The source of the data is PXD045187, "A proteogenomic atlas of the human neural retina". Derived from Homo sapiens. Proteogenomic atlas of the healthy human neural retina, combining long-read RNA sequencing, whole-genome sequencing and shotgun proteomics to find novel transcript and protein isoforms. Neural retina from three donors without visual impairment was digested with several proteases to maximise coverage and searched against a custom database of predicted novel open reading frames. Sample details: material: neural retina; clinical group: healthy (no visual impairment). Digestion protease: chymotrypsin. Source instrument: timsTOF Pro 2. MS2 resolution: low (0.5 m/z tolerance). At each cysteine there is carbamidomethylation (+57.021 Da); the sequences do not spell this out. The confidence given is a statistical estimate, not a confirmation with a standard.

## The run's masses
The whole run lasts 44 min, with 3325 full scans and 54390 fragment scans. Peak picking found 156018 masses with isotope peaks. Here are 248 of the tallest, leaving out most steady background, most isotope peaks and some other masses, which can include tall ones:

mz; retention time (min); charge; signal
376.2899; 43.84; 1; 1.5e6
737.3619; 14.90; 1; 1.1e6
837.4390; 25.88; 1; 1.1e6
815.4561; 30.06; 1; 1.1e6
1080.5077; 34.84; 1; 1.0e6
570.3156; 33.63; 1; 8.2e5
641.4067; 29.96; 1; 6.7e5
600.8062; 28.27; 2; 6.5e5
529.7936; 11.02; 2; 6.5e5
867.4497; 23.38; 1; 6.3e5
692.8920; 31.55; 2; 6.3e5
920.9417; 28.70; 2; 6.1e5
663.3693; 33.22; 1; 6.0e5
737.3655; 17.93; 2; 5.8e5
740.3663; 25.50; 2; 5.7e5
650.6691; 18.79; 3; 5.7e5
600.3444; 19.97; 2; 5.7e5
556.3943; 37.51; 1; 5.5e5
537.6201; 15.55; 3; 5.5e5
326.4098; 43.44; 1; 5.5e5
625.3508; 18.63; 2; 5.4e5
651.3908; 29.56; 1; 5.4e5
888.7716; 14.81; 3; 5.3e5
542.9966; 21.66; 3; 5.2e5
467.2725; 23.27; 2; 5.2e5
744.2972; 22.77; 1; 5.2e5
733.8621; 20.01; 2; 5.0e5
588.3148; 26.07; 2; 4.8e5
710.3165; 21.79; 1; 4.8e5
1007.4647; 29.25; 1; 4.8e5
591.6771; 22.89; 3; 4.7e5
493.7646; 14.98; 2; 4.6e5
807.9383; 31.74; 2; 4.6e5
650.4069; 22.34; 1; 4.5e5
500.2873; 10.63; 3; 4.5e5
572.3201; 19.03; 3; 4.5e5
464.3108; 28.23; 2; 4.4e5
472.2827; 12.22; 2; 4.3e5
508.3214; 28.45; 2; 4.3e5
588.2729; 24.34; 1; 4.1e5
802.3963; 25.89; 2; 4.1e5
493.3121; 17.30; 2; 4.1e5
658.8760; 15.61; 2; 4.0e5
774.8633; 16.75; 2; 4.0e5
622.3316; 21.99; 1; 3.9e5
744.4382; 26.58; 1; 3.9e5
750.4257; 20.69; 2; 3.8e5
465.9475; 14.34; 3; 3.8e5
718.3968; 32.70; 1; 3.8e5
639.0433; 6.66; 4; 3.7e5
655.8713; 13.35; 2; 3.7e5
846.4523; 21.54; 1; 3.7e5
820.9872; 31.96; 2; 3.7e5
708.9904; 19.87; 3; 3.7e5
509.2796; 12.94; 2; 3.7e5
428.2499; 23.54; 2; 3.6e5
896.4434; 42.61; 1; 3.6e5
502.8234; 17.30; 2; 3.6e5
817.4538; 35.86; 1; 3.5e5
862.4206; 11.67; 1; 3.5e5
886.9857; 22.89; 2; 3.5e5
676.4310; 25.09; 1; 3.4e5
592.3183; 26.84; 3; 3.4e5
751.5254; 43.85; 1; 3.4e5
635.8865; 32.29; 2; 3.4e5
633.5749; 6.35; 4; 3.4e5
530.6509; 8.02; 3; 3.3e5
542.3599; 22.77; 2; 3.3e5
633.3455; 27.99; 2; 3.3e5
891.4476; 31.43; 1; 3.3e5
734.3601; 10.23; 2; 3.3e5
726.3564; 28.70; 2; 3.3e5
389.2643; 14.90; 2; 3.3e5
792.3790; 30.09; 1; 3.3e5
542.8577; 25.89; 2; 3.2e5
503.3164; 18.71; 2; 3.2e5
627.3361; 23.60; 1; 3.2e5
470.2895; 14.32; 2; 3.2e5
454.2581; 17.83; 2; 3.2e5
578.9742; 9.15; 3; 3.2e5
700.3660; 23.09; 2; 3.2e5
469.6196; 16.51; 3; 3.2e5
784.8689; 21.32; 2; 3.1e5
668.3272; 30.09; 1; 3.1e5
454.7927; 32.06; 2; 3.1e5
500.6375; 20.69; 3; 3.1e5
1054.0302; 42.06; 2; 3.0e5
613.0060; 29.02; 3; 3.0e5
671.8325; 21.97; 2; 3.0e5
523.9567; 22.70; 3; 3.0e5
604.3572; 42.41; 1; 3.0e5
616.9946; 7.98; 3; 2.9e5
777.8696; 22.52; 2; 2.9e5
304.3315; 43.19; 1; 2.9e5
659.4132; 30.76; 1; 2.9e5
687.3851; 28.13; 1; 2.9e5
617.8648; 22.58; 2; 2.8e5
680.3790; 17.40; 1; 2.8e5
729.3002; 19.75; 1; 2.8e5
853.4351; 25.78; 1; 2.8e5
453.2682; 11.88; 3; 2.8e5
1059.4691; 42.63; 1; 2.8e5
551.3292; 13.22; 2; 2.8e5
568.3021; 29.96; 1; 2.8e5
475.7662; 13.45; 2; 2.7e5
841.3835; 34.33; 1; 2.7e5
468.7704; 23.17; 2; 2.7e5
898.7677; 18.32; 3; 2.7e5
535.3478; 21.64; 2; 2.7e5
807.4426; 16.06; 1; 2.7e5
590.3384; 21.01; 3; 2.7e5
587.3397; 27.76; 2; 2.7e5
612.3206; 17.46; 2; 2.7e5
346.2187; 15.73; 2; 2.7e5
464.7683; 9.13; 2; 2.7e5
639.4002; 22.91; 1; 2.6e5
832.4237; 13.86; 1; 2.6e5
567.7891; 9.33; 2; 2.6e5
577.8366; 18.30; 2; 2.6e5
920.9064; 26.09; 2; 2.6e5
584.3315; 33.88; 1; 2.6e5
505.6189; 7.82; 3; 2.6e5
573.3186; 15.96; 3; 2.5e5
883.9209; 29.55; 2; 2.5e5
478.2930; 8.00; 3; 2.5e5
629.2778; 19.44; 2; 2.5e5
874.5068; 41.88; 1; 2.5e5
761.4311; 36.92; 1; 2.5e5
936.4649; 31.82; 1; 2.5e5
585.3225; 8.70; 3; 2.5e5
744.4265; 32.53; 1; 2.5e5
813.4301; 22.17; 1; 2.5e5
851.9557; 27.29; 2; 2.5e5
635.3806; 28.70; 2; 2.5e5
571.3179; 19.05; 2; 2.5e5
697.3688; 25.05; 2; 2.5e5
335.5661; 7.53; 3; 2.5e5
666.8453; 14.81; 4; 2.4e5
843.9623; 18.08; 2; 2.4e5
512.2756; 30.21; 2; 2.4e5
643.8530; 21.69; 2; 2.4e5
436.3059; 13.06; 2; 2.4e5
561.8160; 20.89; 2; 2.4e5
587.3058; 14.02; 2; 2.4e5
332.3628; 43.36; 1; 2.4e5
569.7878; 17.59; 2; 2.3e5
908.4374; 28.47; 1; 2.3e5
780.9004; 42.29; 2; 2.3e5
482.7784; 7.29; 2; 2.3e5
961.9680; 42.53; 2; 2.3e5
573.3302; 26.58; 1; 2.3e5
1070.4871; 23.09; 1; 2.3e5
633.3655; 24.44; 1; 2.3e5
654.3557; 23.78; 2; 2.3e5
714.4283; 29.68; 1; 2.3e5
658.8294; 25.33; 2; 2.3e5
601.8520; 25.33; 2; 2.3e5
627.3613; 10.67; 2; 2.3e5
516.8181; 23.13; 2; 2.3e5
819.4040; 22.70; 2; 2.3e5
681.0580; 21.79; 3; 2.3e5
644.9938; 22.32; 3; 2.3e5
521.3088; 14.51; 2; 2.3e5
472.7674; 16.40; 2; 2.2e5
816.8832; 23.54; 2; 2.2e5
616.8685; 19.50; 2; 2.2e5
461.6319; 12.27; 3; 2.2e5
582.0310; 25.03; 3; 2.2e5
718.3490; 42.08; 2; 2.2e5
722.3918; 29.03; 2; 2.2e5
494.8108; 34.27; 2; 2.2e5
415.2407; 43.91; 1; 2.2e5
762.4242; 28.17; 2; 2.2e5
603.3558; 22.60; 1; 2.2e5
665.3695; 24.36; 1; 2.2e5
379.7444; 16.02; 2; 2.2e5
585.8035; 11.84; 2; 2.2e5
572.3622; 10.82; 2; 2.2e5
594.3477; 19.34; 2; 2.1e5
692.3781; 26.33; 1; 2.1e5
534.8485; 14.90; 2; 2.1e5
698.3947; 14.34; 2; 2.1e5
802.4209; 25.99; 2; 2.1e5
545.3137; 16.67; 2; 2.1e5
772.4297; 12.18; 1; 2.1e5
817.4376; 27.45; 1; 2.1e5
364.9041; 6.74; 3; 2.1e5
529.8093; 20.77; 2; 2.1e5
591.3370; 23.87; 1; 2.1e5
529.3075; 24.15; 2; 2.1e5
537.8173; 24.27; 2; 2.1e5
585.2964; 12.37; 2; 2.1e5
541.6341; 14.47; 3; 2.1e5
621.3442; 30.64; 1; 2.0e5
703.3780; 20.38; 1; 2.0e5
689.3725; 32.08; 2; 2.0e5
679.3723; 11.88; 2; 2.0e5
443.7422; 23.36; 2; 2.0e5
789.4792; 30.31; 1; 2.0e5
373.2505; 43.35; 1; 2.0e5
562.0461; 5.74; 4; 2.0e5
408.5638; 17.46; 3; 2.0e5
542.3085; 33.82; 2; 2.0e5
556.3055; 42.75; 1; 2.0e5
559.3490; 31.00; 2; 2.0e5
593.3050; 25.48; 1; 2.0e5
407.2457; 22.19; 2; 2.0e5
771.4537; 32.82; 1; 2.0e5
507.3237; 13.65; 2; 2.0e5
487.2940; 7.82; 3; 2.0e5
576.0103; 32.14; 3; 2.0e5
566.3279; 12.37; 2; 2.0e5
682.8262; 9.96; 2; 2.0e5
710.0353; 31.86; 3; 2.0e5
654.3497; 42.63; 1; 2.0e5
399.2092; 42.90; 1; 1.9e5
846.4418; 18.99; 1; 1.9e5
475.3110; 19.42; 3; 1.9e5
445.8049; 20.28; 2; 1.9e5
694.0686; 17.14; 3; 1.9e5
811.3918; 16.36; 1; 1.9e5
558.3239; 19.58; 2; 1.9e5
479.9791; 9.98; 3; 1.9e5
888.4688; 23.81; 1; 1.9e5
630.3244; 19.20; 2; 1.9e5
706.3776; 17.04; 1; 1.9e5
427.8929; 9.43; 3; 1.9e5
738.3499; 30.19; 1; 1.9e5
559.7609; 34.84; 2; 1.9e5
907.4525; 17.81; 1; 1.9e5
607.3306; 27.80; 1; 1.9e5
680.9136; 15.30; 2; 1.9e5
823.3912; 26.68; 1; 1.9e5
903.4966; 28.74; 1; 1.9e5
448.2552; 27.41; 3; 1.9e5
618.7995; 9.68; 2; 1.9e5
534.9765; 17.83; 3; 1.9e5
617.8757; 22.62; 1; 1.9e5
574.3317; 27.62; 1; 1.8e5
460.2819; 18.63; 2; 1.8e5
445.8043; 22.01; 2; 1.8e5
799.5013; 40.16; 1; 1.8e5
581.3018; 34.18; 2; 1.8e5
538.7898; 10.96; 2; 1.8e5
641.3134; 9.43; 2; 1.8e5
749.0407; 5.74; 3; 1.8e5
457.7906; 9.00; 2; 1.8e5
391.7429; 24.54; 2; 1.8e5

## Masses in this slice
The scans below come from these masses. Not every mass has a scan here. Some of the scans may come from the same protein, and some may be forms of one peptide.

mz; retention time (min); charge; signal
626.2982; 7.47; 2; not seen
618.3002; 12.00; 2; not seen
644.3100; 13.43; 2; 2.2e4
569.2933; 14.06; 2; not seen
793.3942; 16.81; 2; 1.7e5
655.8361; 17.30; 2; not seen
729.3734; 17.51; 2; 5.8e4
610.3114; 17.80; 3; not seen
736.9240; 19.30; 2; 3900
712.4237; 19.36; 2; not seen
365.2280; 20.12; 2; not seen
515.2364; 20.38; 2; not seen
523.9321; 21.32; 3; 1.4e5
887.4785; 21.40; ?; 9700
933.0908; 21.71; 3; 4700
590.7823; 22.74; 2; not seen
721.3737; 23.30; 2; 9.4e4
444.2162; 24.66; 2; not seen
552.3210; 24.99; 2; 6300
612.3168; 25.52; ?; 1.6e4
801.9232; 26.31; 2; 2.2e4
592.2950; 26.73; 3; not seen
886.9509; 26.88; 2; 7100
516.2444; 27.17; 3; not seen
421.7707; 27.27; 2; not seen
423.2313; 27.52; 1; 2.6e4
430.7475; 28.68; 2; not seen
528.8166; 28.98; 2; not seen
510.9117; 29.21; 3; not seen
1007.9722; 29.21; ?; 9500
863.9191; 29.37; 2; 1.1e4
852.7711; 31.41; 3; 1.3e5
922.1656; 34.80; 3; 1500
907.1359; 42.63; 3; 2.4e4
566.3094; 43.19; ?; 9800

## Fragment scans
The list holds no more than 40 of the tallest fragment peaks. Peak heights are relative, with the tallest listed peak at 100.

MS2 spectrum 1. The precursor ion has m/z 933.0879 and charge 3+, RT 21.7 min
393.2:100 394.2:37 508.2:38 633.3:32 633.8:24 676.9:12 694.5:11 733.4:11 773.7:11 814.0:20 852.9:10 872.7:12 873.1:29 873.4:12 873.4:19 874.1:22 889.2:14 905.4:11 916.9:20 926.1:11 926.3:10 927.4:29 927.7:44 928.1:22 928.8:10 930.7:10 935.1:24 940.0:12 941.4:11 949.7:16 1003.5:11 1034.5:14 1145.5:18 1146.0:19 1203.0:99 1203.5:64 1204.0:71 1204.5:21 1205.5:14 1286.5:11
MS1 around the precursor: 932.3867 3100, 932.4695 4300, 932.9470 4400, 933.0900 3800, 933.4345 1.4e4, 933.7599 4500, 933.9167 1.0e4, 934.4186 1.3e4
Interpreted peaks: 393.2 y3 +PNY, 508.2 y4 +D, 1286.5 y23++, 633.3 b11++, 852.9 b15++, 916.9 b16++ +Q, 1146.0 b21++, 1203.0 b22++ +D, 873.1 b24+++ +PN, 905.4 b8-H2O, 927.4 parent-H2O+++, 394.2 y3 M+1
Best candidate: KPSDEHKTDLNPDNLQGGDDLDPNY, probability 90%
From: Creatine kinase B-type (CKB, P12277)

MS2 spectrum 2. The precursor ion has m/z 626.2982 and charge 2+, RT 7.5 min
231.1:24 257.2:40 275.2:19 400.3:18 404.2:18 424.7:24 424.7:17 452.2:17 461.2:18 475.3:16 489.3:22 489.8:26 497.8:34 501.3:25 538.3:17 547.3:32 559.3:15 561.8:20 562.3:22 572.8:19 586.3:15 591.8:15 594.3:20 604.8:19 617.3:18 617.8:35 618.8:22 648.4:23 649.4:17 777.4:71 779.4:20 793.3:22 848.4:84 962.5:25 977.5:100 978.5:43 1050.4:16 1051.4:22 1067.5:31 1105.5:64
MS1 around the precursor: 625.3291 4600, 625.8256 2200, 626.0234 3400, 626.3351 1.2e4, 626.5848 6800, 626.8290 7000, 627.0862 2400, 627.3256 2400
Interpreted peaks: 275.2 y2 +QQ, 404.2 y3 +E, 475.3 y4 +A, 1067.5 y9, 400.3 b4, 547.3 b5 +M(+15.99), 648.4 b6 +T, 777.4 b7 +E, 848.4 b8 +A, 424.7 b8++, 977.5 b9 +E, 489.3 b9++, 1105.5 b10 +Q, 257.2 y2-H2O, 586.3 y5-H2O, 1050.4 y9-NH3, 617.3 parent-H2O++, 978.5 b9 M+1
Best candidate: ALKSM(+15.99)TEAEQQ, probability 99%
From: Creatine kinase B-type (CKB, P12277)

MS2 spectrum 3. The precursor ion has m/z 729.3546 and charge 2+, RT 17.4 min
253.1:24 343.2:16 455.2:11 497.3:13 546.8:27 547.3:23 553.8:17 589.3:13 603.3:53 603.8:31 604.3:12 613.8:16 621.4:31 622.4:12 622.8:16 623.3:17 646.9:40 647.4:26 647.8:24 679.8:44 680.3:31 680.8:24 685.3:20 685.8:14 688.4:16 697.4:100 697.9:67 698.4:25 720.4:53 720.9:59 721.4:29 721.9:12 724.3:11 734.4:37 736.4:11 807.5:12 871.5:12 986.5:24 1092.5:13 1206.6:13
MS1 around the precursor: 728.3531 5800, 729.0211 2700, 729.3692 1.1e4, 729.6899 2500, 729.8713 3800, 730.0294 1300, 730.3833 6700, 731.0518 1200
Interpreted peaks: 253.1 y2 +SM(+15.99), 621.4 y5 +RVI, 734.4 y6 +L, 871.5 y7 +H, 986.5 y8 +D, 622.8 y10++ +EE, 679.8 y11++ +N, 343.2 b3 +VNE, 724.3 b6 +EDH, 497.3 b8++ +LR, 1092.5 b9 +V, 546.8 b9++, 646.9 b11++ +IS, 613.8 y10-H2O++, 455.2 b4-NH3, 603.3 b10++ or y5-H2O, 720.4 parent-H2O++, 622.4 y5 M+1
Best candidate: VNEEDHLRVISM(+15.99), probability 99%
From: Creatine kinase B-type (CKB, P12277) (or a close relative)

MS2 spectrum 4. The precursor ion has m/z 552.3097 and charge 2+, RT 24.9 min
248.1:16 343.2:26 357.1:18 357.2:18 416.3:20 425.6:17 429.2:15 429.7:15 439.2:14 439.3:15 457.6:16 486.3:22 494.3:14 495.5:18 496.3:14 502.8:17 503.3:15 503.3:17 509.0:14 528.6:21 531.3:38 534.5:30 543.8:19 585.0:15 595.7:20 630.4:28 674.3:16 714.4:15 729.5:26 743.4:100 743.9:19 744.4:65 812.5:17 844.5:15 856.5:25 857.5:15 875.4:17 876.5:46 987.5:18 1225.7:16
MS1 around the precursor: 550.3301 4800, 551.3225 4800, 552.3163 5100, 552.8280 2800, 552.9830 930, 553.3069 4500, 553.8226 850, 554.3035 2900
Interpreted peaks: 416.3 y4, 531.3 y5 +D, 630.4 y6 +V, 729.5 y7 +V, 876.5 y8 +M(+15.99), 502.8 y9++ +Q, 844.5 b8, 987.5 y9-NH3, 357.2 b3-H2O
Best candidate: VQM(+15.99)VVDGVKL, probability 99%
From: Creatine kinase B-type (CKB, P12277)

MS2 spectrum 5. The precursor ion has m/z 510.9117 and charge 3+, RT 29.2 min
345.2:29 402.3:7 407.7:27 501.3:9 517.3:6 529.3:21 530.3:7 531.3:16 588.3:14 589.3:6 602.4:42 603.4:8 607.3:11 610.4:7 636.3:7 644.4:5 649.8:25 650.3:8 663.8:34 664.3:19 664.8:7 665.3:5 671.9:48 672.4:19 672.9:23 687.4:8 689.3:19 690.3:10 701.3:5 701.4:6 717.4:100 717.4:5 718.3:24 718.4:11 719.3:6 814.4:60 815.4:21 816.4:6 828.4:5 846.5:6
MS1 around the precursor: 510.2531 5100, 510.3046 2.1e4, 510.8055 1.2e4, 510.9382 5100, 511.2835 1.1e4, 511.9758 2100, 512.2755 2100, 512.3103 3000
Interpreted peaks: 602.4 y5, 636.3 y10++, 671.9 y11++ +A, 607.3 b11++, 663.8 b12++ +I, 407.7 y7++ or b7++, 531.3 b5 or y4, 717.4 y6 or b6, 814.4 y7 or b7, 603.4 y5 M+1
Best candidate: GMARDWPDARGIW, probability 99%
From: Creatine kinase B-type (CKB, P12277) (or a close relative)

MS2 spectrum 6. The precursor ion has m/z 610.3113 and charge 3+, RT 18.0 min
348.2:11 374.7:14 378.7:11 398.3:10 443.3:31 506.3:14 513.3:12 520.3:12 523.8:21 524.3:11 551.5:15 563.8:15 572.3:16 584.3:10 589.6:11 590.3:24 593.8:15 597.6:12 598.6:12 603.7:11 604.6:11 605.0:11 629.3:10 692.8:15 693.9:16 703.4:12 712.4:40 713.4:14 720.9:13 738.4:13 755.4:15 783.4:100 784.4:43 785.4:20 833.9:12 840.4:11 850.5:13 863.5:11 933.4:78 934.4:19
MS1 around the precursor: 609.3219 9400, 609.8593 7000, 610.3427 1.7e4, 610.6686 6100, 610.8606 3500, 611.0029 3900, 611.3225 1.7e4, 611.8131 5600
Interpreted peaks: 443.3 y4, 590.3 y5 +M(+15.99), 703.4 y6 +L, 933.4 y8 +DD, 523.8 y9++ +I, 584.3 b5, 712.4 b6 +Q, 783.4 b7 +A, 506.3 b9++ +ID, 563.8 b10++ +D, 693.9 b12++ +LM(+15.99), 572.3 y5-H2O, 755.4 a7, 713.4 b6 M+1, 784.4 b7 M+1, 934.4 y8 M+1
Best candidate: RLEQGQAIDDLM(+15.99)PAQK, probability 99%
From: Creatine kinase B-type (CKB, P12277)

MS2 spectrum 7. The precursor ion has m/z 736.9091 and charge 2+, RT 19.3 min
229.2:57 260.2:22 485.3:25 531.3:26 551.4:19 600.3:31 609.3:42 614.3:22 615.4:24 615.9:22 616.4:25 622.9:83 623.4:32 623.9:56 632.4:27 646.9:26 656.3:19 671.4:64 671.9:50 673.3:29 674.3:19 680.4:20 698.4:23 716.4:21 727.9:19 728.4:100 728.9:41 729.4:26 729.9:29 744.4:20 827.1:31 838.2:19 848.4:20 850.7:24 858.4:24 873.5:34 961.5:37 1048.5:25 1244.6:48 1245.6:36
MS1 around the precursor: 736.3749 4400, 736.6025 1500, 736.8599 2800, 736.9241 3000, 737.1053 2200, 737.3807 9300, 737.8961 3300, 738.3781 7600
Interpreted peaks: 229.2 y2 +PL, 616.4 y5 +KMK, 873.5 y8 +GSI, 615.4 y11++ +LQD, 485.3 b4, 600.3 b5 +D, 744.4 b7 +GS, 1244.6 b11, 622.9 b11++, 671.4 b12++ +P, 716.4 a7, 727.9 parent-H2O++, 1245.6 b11 M+1
Best candidate: DKLQDGSIKMKPL, probability 99%
From: Protein-L-isoaspartate(D-aspartate) O-methyltransferase (PCMT1, P22061)

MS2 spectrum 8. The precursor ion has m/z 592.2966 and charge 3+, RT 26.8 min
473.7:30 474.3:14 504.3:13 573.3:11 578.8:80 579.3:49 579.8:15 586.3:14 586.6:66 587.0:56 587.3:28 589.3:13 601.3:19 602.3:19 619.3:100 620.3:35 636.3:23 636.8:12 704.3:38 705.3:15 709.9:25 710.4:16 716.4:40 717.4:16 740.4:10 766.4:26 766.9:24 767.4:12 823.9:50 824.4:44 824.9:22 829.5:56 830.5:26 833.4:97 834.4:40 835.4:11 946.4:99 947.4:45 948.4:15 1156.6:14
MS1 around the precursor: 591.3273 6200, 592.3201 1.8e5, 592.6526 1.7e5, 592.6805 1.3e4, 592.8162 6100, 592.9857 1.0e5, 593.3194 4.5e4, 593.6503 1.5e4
Interpreted peaks: 589.3 y5, 704.3 y6 +D, 833.4 y7 +E, 946.4 y8 +I, 1156.6 y10 +PI, 578.8 y10++, 636.3 y11++ +D, 709.9 y12++ +F, 766.4 y13++ +L, 823.9 y14++ +D, 504.3 b4, 619.3 b5 +D, 716.4 b6 +P, 829.5 b7 +I, 740.4 b12++, 601.3 b5-H2O, 602.3 b5-NH3, 473.7 y8++ or y12+++, 586.6 parent-H2O+++, 620.3 b5 M+1, 705.3 y6 M+1, 717.4 b6 M+1, 830.5 b7 M+1, 834.4 y7 M+1, 947.4 y8 M+1
Best candidate: KDLFDPIIEDRHGGY, probability 99%
From: Creatine kinase B-type (CKB, P12277)

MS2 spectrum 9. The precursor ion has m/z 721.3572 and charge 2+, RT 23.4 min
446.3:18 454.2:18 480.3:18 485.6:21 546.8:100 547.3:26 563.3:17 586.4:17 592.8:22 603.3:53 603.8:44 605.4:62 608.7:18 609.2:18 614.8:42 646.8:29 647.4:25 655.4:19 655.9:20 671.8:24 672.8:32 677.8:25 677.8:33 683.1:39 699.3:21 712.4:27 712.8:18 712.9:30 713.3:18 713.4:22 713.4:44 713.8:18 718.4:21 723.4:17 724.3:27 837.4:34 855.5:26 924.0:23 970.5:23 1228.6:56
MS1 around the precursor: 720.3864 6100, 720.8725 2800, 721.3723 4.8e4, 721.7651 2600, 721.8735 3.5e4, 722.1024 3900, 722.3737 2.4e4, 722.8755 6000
Compared with scan 3, the neutral mass is about 15.99 Da lighter. The peaks in common include scan 3's b6, b9++ and b11++. Shifted by that mass, divided by the ion's charge: scan 3's y5 to 605.4, y6 to 718.4, y7 to 855.5, y8 to 970.5, y10++ to 614.8.
Interpreted peaks: 605.4 y5, 718.4 y6 +L, 855.5 y7 +H, 970.5 y8 +D, 1228.6 y10 +EE, 614.8 y10++, 671.8 y11++ +N, 724.3 b6, 837.4 b7 +L, 546.8 b9++ +RV, 603.3 b10++ +I, 646.8 b11++ +S, 454.2 b4-H2O, 712.4 parent-H2O++
Best candidate: VNEEDHLRVISM, probability 99%
From: Creatine kinase B-type (CKB, P12277) (or a close relative)

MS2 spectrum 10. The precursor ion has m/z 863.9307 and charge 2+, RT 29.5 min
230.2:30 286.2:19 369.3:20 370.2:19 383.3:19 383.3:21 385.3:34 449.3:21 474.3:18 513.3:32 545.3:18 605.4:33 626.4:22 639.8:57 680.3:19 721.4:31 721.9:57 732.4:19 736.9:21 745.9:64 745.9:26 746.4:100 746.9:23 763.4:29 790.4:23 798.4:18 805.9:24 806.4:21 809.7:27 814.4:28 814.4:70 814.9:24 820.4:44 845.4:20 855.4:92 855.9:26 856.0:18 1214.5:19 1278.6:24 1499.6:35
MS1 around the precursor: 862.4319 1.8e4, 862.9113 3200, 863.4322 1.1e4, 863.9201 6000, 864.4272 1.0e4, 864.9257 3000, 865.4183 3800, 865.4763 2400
Compared with scan 9, the neutral mass is about 285.15 Da heavier. Shared peaks include scan 9's y5. Moved by the same mass, divided by the ion's charge: scan 9's b10++ to 745.9 (b12++ here), y11++ to 814.4 (y13++ here).
Interpreted peaks: 449.3 y4, 605.4 y5 +R, 721.4 y12++, 814.4 y13++ +W, 286.2 b2 +VW, 385.3 b3 +V, 1278.6 b10, 639.8 b10++, 745.9 b12++ +VI
Best candidate: VWVNEEDHLRVISM, probability 99%
From: Creatine kinase B-type (CKB, P12277) (or a close relative)

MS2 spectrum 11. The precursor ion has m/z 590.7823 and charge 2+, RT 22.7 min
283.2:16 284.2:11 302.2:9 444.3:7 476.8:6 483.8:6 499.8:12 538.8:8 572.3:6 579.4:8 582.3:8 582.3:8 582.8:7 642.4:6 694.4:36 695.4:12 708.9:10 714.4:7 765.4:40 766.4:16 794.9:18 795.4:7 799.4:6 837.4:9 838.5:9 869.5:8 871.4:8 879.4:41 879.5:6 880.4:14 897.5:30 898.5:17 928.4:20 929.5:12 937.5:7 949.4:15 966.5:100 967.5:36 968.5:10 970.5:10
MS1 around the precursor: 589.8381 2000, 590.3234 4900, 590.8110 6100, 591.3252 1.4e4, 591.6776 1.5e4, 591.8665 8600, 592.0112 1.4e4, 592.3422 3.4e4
Interpreted peaks: 579.4 y5, 694.4 y6 +D, 765.4 y7 +A, 879.4 y8 +N, 966.5 y9 +S, 483.8 y9++, 302.2 b3 +DVS, 871.4 b8, 928.4 b9 +G, 949.4 y9-NH3, 695.4 y6 M+1, 766.4 y7 M+1, 929.5 b9 M+1, 967.5 y9 M+1
Best candidate: DVSNADRLGFS, probability 99%
From: Creatine kinase B-type (CKB, P12277)

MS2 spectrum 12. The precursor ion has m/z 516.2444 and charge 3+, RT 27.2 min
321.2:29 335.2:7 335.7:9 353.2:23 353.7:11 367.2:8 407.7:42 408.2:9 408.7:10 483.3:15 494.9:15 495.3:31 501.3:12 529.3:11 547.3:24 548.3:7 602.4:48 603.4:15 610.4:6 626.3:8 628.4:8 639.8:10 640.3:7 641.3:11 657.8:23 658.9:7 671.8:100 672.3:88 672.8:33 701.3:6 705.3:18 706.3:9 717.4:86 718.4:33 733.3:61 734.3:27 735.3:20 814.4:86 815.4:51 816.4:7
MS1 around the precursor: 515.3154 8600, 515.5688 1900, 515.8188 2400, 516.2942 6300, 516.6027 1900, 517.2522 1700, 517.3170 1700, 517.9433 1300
Interpreted peaks: 602.4 y5, 717.4 y6 +D, 814.4 y7 +P, 407.7 y7++, 547.3 b5, 733.3 b6 +W, 367.2 b6++, 529.3 b5-H2O, 671.8 y11++ or b12++, 548.3 b5 M+1, 603.4 y5 M+1, 718.4 y6 M+1, 734.3 b6 M+1, 815.4 y7 M+1
Best candidate: GM(+15.99)ARDWPDARGIW, probability 90%
From: Creatine kinase B-type (CKB, P12277) (or a close relative)

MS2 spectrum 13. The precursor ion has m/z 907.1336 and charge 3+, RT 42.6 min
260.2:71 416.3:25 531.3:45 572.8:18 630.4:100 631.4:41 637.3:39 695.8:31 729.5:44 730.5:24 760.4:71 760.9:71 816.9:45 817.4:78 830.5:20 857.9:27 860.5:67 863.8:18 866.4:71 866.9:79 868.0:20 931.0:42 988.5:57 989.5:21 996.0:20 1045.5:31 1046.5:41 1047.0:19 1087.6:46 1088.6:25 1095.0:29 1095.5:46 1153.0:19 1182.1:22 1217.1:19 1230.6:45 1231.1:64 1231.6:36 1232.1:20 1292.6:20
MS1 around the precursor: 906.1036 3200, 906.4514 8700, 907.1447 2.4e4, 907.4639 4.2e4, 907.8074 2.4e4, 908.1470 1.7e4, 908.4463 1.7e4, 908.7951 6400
Compared with scan 4, this peptide measures about 1615.77 Da heavier. Recurring here: that scan's y4, y5, y6 and y7.
Interpreted peaks: 260.2 y2 +KL, 416.3 y4 +GV, 531.3 y5 +D, 630.4 y6 +V, 729.5 y7 +V, 860.5 y8 +M, 988.5 y9 +Q, 1087.6 y10 +V, 695.8 b13++, 760.4 b14++ +E, 816.9 b15++ +L, 866.4 b16++ +V, 931.0 b17++ +Q, 996.0 b18++ +M, 1045.5 b19++ +V, 1095.5 b20++ +V, 1231.1 b23++ +DGV, 863.8 b24+++ +K, 572.8 b11-H2O++, 637.3 b12-H2O++, 1153.0 b21++ or y21++, 631.4 y6 M+1, 730.5 y7 M+1, 989.5 y9 M+1, 1088.6 y10 M+1
Best candidate: DVSNADRLGFSEVELVQMVVDGVKL, probability 90%
From: Creatine kinase B-type (CKB, P12277)

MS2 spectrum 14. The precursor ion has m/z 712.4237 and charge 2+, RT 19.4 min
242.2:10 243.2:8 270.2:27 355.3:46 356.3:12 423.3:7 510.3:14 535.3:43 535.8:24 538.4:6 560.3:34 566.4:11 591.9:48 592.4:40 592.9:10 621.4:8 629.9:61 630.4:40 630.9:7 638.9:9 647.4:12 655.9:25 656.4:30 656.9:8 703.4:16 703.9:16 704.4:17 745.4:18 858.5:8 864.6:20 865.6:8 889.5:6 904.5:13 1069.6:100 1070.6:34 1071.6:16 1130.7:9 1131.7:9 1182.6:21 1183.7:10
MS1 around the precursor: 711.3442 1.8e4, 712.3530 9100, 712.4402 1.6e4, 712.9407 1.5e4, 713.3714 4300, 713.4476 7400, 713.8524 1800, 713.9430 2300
Interpreted peaks: 423.3 y3 +EKF, 560.3 y4 +H, 745.4 y6 +GK, 858.5 y7 +L, 1069.6 y9 +PN, 535.3 y9++, 1182.6 y10 +L, 591.9 y10++, 655.9 y11++ +K, 242.2 b2 +IK, 355.3 b3 +L, 566.4 b5 +PN, 864.6 b8 +LGK, 1130.7 b10 +HE, 629.9 b11++ +K, 538.4 a5, 703.4 parent-H2O++, 356.3 b3 M+1, 865.6 b8 M+1, 1070.6 y9 M+1, 1183.7 y10 M+1
Best candidate: IKLPNLGKHEKF, probability 99%
From: Creatine kinase B-type (CKB, P12277)

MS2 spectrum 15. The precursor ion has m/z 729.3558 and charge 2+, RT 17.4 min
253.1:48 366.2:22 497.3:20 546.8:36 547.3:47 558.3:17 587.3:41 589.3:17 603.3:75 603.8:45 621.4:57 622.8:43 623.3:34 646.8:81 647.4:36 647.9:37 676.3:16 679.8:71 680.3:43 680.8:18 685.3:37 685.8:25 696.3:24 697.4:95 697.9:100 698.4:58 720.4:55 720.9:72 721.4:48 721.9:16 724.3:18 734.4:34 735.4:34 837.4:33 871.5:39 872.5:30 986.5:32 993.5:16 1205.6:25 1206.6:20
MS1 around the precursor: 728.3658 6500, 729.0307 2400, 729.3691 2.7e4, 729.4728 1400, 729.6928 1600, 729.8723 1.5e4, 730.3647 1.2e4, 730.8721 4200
The same precursor as scan 3 and at about the same time. Recurring here: that scan's b11++, y2, y5, y6, y7, y8, y10++ and y11++.
Interpreted peaks: 253.1 y2 +SM(+15.99), 366.2 y3 +I, 621.4 y5 +RV, 734.4 y6 +L, 871.5 y7 +H, 986.5 y8 +D, 558.3 y9++ +E, 622.8 y10++ +E, 679.8 y11++ +N, 587.3 b5, 724.3 b6 +H, 837.4 b7 +L, 993.5 b8 +R, 497.3 b8++, 546.8 b9++ +V, 1205.6 b10 +I, 646.8 b11++ +S, 696.3 a6, 603.3 b10++ or y5-H2O, 720.4 parent-H2O++, 1206.6 b10 M+1
Best candidate: VNEEDHLRVISM(+15.99), probability 99%
From: Creatine kinase B-type (CKB, P12277) (or a close relative)

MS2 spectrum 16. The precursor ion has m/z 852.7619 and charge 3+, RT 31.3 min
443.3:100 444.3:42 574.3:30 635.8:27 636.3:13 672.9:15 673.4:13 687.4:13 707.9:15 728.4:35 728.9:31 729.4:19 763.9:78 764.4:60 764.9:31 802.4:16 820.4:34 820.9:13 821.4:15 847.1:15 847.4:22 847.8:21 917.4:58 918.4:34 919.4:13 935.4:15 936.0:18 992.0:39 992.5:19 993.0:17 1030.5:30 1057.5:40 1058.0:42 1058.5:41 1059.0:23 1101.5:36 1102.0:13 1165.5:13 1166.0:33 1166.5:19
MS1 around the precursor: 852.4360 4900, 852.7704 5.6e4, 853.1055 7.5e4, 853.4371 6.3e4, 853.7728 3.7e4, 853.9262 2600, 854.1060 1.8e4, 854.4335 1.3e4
Interpreted peaks: 443.3 y4, 574.3 y5 +M, 687.4 y6 +L, 802.4 y7 +D, 917.4 y8 +D, 1030.5 y9 +I, 1101.5 y10 +A, 707.9 y13++ +QGQ, 1166.0 y20++, 635.8 b10++, 728.4 b12++ +GQ, 763.9 b13++ +A, 820.4 b14++ +I, 936.0 b16++ +DD, 992.0 b17++ +L, 1058.0 b18++ +M, 847.1 parent-H2O+++, 918.4 y8 M+1
Best candidate: LIEMEQRLEQGQAIDDLMPAQK, probability 90%
From: Creatine kinase B-type (CKB, P12277)

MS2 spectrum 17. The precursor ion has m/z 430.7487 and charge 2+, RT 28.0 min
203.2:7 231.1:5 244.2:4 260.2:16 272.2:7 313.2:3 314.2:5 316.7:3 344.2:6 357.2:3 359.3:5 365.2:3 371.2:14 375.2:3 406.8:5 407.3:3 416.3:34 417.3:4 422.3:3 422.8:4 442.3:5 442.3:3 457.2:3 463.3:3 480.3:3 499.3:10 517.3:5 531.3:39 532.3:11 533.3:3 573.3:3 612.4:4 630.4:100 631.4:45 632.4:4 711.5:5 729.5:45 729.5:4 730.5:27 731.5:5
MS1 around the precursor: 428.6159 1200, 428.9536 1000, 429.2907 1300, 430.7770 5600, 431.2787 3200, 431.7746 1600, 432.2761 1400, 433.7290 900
Compared with scan 13, this peptide measures about 1858.90 Da lighter. Shared peaks include scan 13's y2, y4, y5, y6 and y7.
Interpreted peaks: 260.2 y2 +KL, 359.3 y3 +V, 416.3 y4 +G, 531.3 y5 +D, 630.4 y6 +V, 729.5 y7 +V, 231.1 b2 +MV, 612.4 y6-H2O, 203.2 a2, 573.3 a6, 532.3 y5 M+1, 631.4 y6 M+1
Best candidate: MVVDGVKL, probability 99%
From: Creatine kinase B-type (CKB, P12277)

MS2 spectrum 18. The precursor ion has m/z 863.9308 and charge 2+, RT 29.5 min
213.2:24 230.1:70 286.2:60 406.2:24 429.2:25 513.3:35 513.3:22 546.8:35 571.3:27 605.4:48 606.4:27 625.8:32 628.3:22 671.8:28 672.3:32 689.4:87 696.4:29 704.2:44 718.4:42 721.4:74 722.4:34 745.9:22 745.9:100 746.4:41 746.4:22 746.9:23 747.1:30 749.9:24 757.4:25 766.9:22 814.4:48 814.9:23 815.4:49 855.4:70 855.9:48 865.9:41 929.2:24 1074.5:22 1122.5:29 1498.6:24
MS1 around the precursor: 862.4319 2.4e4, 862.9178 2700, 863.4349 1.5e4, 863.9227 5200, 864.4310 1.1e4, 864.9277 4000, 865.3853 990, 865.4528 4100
Same precursor as scan 10 and at about the same time. The peaks in common include scan 10's b2, b12++, y5, y12++ and y13++.
Interpreted peaks: 605.4 y5, 718.4 y6 +L, 671.8 y11++, 721.4 y12++ +V, 814.4 y13++ +W, 286.2 b2 +VW, 628.3 b5 +VNE, 757.4 b6 +E, 1122.5 b9 +DHL, 689.4 b11++ +RV, 745.9 b12++ +I
Best candidate: VWVNEEDHLRVISM, probability 99%
From: Creatine kinase B-type (CKB, P12277) (or a close relative)

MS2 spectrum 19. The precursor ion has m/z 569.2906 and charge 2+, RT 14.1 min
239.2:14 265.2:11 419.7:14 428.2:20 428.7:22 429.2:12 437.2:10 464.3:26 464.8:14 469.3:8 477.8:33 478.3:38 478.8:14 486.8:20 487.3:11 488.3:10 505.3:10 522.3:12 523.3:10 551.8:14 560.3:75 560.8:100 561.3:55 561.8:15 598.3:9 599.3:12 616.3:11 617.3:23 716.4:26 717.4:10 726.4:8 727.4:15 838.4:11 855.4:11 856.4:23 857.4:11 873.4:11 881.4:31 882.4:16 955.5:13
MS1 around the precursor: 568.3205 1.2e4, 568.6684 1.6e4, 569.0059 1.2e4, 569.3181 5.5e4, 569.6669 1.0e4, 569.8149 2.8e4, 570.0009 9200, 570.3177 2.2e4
Interpreted peaks: 265.2 y2 +VF, 522.3 y4 +KE, 881.4 y8, 616.3 b6, 873.4 b8 +KE, 239.2 b2-H2O, 598.3 b6-H2O, 599.3 b6-NH3, 726.4 b7-H2O, 727.4 b7-NH3, 855.4 b8-H2O, 856.4 b8-NH3, 955.5 b9-NH3, 505.3 y4-NH3 or y9++, 560.3 parent-H2O++, 857.4 b8-NH3 M+1, 882.4 y8 M+1
Best candidate: QKGGNMKEVF, probability 99%
From: Creatine kinase B-type (CKB, P12277)

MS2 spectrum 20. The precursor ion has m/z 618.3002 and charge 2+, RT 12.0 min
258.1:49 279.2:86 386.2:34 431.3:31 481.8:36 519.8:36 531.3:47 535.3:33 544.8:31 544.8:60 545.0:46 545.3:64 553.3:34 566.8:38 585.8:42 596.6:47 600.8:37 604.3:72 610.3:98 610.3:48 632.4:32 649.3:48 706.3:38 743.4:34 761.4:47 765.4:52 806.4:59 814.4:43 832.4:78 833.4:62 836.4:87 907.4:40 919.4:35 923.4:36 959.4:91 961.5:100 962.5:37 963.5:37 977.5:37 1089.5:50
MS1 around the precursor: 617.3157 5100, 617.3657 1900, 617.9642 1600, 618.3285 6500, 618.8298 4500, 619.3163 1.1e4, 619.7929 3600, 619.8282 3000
Against scan 2, the neutral mass is about 16.00 Da lighter. Moved by the same mass: scan 2's b5 to 531.3, b6 to 632.4, b7 to 761.4, b8 to 832.4, b9 to 961.5.
Interpreted peaks: 604.3 y5, 836.4 y7 +MT, 923.4 y8 +S, 531.3 b5, 632.4 b6 +T, 761.4 b7 +E, 832.4 b8 +A, 961.5 b9 +E, 1089.5 b10 +Q, 743.4 b7-H2O, 814.4 b8-H2O, 962.5 b9 M+1
Best candidate: ALKSMTEAEQQ, probability 99%
From: Creatine kinase B-type (CKB, P12277)

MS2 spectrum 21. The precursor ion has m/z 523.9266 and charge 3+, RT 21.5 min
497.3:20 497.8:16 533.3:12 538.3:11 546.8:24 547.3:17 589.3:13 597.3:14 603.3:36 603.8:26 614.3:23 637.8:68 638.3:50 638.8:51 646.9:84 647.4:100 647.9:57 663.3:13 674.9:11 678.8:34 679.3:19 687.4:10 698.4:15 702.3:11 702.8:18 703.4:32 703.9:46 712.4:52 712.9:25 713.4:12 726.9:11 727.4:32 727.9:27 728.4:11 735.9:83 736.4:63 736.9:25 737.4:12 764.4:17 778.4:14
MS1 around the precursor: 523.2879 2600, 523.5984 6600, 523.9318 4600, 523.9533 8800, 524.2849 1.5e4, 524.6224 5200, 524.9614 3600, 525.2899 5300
Relative to scan 9, this peptide measures about 128.06 Da heavier. Recurring here: that scan's b9++, b10++ and b11++. Moved by the same mass, divided by the ion's charge: that scan's y10++ to 678.8 (y11++ here), y11++ to 735.9 (y12++ here).
Interpreted peaks: 614.3 y10++, 678.8 y11++ +E, 735.9 y12++ +N, 497.3 b8++, 546.8 b9++ +V, 603.3 b10++ +I, 646.9 b11++ +S, 712.4 b12++ +M
Best candidate: VNEEDHLRVISMQ, probability 99%
From: Creatine kinase B-type (CKB, P12277)

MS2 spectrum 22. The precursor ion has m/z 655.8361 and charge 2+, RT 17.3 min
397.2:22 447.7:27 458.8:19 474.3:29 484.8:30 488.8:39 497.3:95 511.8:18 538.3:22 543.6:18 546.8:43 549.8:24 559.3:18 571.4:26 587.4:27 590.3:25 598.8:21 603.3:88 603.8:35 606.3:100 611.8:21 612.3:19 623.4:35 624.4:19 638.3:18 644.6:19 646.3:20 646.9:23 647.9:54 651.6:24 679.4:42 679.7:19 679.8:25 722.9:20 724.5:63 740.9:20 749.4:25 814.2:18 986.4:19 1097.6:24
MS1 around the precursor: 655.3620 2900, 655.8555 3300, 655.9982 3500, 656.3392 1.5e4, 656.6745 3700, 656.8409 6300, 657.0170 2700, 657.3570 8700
Against scan 9, the neutral mass is about 131.04 Da lighter. Shared peaks include scan 9's b9++ and b10++. Shifted by that mass, divided by the ion's charge: that scan's y5 to 474.3 (y4 here), y6 to 587.4 (y5 here), y7 to 724.5 (y6 here), y10 to 1097.6 (y9 here), y11++ to 606.3 (y10++ here).
Interpreted peaks: 474.3 y4, 587.4 y5 +L, 724.5 y6 +H, 484.8 y8++ +ED, 1097.6 y9 +E, 606.3 y10++ +N, 497.3 b8++, 546.8 b9++ +V, 603.3 b10++ +I, 559.3 a5, 646.9 parent-H2O++
Best candidate: VNEEDHLRVIS, probability 99%
From: Creatine kinase B-type (CKB, P12277) (or a close relative)

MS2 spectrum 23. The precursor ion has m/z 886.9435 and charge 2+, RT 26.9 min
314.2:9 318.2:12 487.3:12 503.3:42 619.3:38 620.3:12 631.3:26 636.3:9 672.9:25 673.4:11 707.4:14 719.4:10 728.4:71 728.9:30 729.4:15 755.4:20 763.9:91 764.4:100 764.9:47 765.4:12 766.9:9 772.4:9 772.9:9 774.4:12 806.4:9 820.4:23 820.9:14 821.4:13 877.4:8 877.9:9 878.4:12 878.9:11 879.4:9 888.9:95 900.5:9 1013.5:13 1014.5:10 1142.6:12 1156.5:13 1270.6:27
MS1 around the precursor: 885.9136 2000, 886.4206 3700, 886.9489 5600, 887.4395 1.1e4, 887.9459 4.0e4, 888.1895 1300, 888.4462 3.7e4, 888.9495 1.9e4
Relative to scan 16, this peptide measures about 783.39 Da lighter. Shared peaks include scan 16's b12++, b13++ and b14++. Moved by the same mass: that scan's y10 to 318.2 (y3 here).
Interpreted peaks: 318.2 y3 +AID, 503.3 y5 +GQ, 631.3 y6 +Q, 487.3 b4, 900.5 b7 +EQR, 1013.5 b8 +L, 1142.6 b9 +E, 1270.6 b10 +Q, 728.4 b12++ +GQ, 763.9 b13++ +A, 820.4 b14++ +I, 877.9 parent-H2O++, 1014.5 b8 M+1
Best candidate: LIEMEQRLEQGQAID, probability 99%
From: Creatine kinase B-type (CKB, P12277)

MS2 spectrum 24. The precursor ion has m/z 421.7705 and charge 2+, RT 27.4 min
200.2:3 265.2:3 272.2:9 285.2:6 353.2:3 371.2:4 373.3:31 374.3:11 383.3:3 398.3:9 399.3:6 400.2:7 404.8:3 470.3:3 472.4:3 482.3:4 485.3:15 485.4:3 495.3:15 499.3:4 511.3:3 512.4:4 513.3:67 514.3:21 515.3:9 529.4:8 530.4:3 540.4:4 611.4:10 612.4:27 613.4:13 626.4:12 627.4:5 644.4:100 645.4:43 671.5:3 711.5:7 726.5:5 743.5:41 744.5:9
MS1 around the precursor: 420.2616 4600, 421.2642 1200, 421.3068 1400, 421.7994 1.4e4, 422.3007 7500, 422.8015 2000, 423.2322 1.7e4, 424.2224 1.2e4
Interpreted peaks: 373.3 y3 +KLL, 472.4 y4 +V, 529.4 y5 +G, 265.2 y5++, 644.4 y6 +D, 743.5 y7 +V, 371.2 b4, 470.3 b5 +V, 711.5 b7 +KL, 511.3 y5-H2O, 512.4 y5-NH3, 626.4 y6-H2O, 726.5 y7-NH3, 353.2 b4-H2O, 374.3 y3 M+1, 530.4 y5 M+1, 645.4 y6 M+1, 744.5 y7 M+1
Best candidate: VVDGVKLL, probability 99%
From: Creatine kinase B-type (CKB, P12277)

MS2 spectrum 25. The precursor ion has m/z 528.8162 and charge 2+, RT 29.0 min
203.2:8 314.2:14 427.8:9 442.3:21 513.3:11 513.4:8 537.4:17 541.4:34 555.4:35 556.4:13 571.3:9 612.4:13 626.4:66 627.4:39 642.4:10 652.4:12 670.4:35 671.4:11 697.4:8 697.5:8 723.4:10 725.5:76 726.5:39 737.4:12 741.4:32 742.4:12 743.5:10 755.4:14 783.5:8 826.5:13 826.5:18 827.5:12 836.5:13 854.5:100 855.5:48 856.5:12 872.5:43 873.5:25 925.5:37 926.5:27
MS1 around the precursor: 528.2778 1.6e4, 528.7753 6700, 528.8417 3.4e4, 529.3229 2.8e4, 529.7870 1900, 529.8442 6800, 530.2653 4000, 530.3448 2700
Interpreted peaks: 203.2 y2 +AL, 743.5 y7, 872.5 y8 +E, 314.2 b3 +AIE, 442.3 b4 +K, 555.4 b5 +L, 626.4 b6 +A, 725.5 b7 +V, 854.5 b8 +E, 925.5 b9 +A, 537.4 b5-H2O, 836.5 b8-H2O, 697.5 a7, 826.5 a8, 427.8 b8++ or y8-H2O++, 556.4 b5 M+1, 726.5 b7 M+1, 855.5 b8 M+1, 873.5 y8 M+1, 926.5 b9 M+1
Best candidate: AIEKLAVEAL, probability 98%
From: Creatine kinase B-type (CKB, P12277)

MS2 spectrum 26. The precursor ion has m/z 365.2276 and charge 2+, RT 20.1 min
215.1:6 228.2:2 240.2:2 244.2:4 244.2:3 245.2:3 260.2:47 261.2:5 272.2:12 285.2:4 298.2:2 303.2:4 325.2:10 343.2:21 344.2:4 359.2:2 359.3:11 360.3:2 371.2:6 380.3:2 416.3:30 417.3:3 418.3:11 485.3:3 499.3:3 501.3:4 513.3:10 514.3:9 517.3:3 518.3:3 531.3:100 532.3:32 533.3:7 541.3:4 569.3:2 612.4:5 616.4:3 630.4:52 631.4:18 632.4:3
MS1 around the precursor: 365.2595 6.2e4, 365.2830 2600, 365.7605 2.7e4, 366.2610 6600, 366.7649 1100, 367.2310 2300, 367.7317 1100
Relative to scan 24, this peptide measures about 113.09 Da lighter. Recurring here: that scan's b4. Shifted by that mass: scan 24's y3 to 260.2 (y2 here), y4 to 359.3 (y3 here), y5 to 416.3 (y4 here), y6 to 531.3 (y5 here), y7 to 630.4 (y6 here).
Interpreted peaks: 260.2 y2 +KL, 359.3 y3 +V, 416.3 y4 +G, 531.3 y5 +D, 630.4 y6 +V, 371.2 b4, 513.3 y5-H2O, 612.4 y6-H2O, 343.2 a4, 360.3 y3 M+1, 417.3 y4 M+1, 532.3 y5 M+1, 631.4 y6 M+1
Best candidate: VVDGVKL, probability 99%
From: Creatine kinase B-type (CKB, P12277) (or a close relative)

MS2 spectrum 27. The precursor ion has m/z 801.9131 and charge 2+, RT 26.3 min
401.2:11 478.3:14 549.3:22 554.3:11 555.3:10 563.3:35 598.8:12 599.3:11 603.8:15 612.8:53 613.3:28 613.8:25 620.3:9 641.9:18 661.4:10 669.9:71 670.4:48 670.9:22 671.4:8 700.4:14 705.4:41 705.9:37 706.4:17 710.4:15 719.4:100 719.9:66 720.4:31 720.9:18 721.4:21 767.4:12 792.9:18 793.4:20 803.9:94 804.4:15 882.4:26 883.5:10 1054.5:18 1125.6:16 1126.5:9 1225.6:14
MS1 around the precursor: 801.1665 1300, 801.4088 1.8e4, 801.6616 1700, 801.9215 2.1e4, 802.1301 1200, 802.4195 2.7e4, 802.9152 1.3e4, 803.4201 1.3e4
Interpreted peaks: 478.3 y5, 549.3 y6 +A, 620.3 y7 +A, 721.4 y8 +T, 554.3 b5, 767.4 b8 +GGV, 882.4 b9 +D, 1054.5 b11 +TA, 1125.6 b12 +A, 563.3 b12++, 612.8 b13++ +V, 669.9 b15++ +GG, 719.4 b16++ +V, 792.9 parent-H2O++, 883.5 b9 M+1, 1126.5 b12 M+1
Best candidate: (-17.03)-QKRGTGGVDTAAVGGVF, probability 99%
From: Creatine kinase B-type (CKB, P12277)

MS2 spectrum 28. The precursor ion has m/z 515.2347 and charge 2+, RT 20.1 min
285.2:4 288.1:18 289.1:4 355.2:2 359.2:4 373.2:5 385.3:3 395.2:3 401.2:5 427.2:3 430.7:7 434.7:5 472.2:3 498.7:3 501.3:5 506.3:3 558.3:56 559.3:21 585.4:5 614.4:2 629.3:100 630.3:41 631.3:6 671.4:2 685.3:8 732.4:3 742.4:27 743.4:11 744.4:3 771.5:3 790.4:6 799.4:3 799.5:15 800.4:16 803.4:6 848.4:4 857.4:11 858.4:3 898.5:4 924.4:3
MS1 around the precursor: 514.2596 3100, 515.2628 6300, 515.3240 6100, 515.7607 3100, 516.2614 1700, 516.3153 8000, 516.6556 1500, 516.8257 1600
Interpreted peaks: 501.3 y3 +RYY, 558.3 y4 +G, 629.3 y5 +A, 742.4 y6 +L, 857.4 y7 +D, 288.1 b3 +DGD, 401.2 b4 +L, 472.2 b5 +A, 685.3 b7 +GR, 848.4 b8 +Y, 373.2 a4, 506.3 parent-H2O++, 559.3 y4 M+1, 630.3 y5 M+1, 743.4 y6 M+1, 858.4 y7 M+1
Best candidate: DGDLAGRYY, probability 99%
From: Creatine kinase B-type (CKB, P12277)

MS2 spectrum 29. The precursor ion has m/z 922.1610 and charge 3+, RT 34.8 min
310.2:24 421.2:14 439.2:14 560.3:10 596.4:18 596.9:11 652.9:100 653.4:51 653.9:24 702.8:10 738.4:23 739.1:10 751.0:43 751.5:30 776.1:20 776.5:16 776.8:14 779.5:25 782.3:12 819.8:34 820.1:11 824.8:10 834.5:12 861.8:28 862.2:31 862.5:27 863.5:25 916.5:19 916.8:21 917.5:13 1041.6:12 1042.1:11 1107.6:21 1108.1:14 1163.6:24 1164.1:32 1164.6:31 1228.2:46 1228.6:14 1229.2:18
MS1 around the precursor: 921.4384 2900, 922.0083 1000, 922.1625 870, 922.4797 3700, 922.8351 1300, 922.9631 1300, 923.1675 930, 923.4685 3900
Interpreted peaks: 310.2 y2 +QY, 439.2 y3 +E, 596.4 b11++, 652.9 b12++ +L, 751.0 b14++ +PV, 779.5 b15++ +G, 1041.6 b21++, 1107.6 b22++ +M, 1164.1 b23++ +L, 776.5 b23+++, 1228.2 b24++ +E, 862.2 b25+++ +Q, 421.2 y3-H2O, 916.5 parent-H2O+++
Best candidate: IDQLKPGGRLILPVGPAGGNQMLEQY, probability 90%
From: Protein-L-isoaspartate(D-aspartate) O-methyltransferase (PCMT1, P22061)

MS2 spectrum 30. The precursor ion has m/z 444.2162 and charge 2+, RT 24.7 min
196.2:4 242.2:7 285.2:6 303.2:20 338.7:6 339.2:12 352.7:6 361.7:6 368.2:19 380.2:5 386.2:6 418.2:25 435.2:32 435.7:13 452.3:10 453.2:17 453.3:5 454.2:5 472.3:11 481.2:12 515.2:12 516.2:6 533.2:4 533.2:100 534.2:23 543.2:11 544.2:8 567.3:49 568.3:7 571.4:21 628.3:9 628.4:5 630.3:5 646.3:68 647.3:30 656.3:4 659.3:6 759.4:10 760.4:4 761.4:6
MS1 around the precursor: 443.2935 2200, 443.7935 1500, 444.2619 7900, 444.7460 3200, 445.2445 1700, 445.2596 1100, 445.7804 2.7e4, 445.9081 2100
Interpreted peaks: 303.2 y2 +HF, 418.2 y3 +D, 533.2 y4 +D, 646.3 y5 +I, 759.4 y6 +L, 380.2 y6++, 242.2 b2 +QL, 285.2 y2-H2O, 515.2 y4-H2O, 628.3 y5-H2O, 452.3 b4-H2O, 453.2 b4-NH3, 567.3 b5-H2O, 435.2 parent-H2O++, 534.2 y4 M+1, 647.3 y5 M+1, 760.4 y6 M+1
Best candidate: QLIDDHF, probability 98%
From: Creatine kinase B-type (CKB, P12277) (or a close relative)

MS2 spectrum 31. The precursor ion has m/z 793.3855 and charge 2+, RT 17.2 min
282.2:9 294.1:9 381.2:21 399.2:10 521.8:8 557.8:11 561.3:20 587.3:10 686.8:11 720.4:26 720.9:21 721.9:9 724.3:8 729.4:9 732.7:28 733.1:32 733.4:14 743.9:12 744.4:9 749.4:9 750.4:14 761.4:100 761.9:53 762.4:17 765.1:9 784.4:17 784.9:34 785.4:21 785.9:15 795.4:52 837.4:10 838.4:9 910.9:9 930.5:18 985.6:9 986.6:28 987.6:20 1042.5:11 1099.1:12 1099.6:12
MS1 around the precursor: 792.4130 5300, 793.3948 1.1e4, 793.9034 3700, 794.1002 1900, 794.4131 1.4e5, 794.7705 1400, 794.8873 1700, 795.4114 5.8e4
Relative to scan 15, this peptide measures about 128.06 Da heavier. Recurring here: scan 15's b5, b6 and b7. Moved by the same mass, divided by the ion's charge: scan 15's y2 to 381.2 (y3 here), y5 to 749.4 (y6 here), y10++ to 686.8 (y11++ here), y11++ to 743.9 (y12++ here).
Interpreted peaks: 294.1 y2 +M(+15.99)Q, 381.2 y3 +S, 749.4 y6 +RVI, 557.8 y9++ +DHL, 686.8 y11++ +EE, 743.9 y12++ +N, 587.3 b5, 724.3 b6 +H, 837.4 b7 +L, 784.4 parent-H2O++
Best candidate: VNEEDHLRVISM(+15.99)Q, probability 99%
From: Creatine kinase B-type (CKB, P12277)

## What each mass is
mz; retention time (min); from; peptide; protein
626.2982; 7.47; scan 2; ALKSM(+15.99)TEAEQQ; CKB
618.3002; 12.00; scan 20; ALKSMTEAEQQ; CKB
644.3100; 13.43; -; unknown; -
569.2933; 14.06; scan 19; QKGGNMKEVF; CKB
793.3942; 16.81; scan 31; VNEEDHLRVISM(+15.99)Q; CKB
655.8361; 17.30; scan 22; VNEEDHLRVIS; CKB (or a close relative)
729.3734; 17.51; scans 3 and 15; VNEEDHLRVISM(+15.99); CKB (or a close relative)
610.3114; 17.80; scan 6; RLEQGQAIDDLM(+15.99)PAQK; CKB
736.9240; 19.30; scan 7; DKLQDGSIKMKPL; PCMT1
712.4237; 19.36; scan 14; IKLPNLGKHEKF; CKB
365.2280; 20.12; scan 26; VVDGVKL; CKB (or a close relative)
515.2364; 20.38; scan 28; DGDLAGRYY; CKB
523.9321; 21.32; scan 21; VNEEDHLRVISMQ; CKB
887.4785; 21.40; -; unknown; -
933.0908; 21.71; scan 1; KPSDEHKTDLNPDNLQGGDDLDPNY; CKB
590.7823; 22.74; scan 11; DVSNADRLGFS; CKB
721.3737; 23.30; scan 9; VNEEDHLRVISM; CKB (or a close relative)
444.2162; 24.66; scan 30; QLIDDHF; CKB (or a close relative)
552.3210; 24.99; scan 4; VQM(+15.99)VVDGVKL; CKB
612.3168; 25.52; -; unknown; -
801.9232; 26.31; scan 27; (-17.03)-QKRGTGGVDTAAVGGVF; CKB
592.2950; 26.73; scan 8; KDLFDPIIEDRHGGY; CKB
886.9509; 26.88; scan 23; LIEMEQRLEQGQAID; CKB
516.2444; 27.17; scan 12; GM(+15.99)ARDWPDARGIW; CKB (or a close relative)
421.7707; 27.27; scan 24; VVDGVKLL; CKB
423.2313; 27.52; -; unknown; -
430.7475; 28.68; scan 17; MVVDGVKL; CKB
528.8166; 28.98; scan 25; AIEKLAVEAL; CKB
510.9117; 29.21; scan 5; GMARDWPDARGIW; CKB (or a close relative)
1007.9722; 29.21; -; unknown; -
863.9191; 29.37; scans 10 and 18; VWVNEEDHLRVISM; CKB (or a close relative)
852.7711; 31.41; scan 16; LIEMEQRLEQGQAIDDLMPAQK; CKB
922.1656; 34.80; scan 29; IDQLKPGGRLILPVGPAGGNQMLEQY; PCMT1
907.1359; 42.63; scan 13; DVSNADRLGFSEVELVQMVVDGVKL; CKB
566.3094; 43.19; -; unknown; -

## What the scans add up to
- Scans 1, 2, 3, 4, 5, 6, 8, 9, 10, 11, 12, 13, 14, 15, 16, 17, 18, 19, 20, 21, 22, 23, 24, 25, 26, 27, 28, 30 and 31: 23 peptides of Creatine kinase B-type (CKB, P12277). These scans cover residues 86-125, 153-162, 166-192, 206-218, 227-250, 297-308 and 318-381 of its 381 residues. 6 of the peptides could also come from a close relative.
- Scans 7 and 29: 2 peptides of Protein-L-isoaspartate(D-aspartate) O-methyltransferase (PCMT1, P22061). These scans cover residues 170-208 of its 227 residues.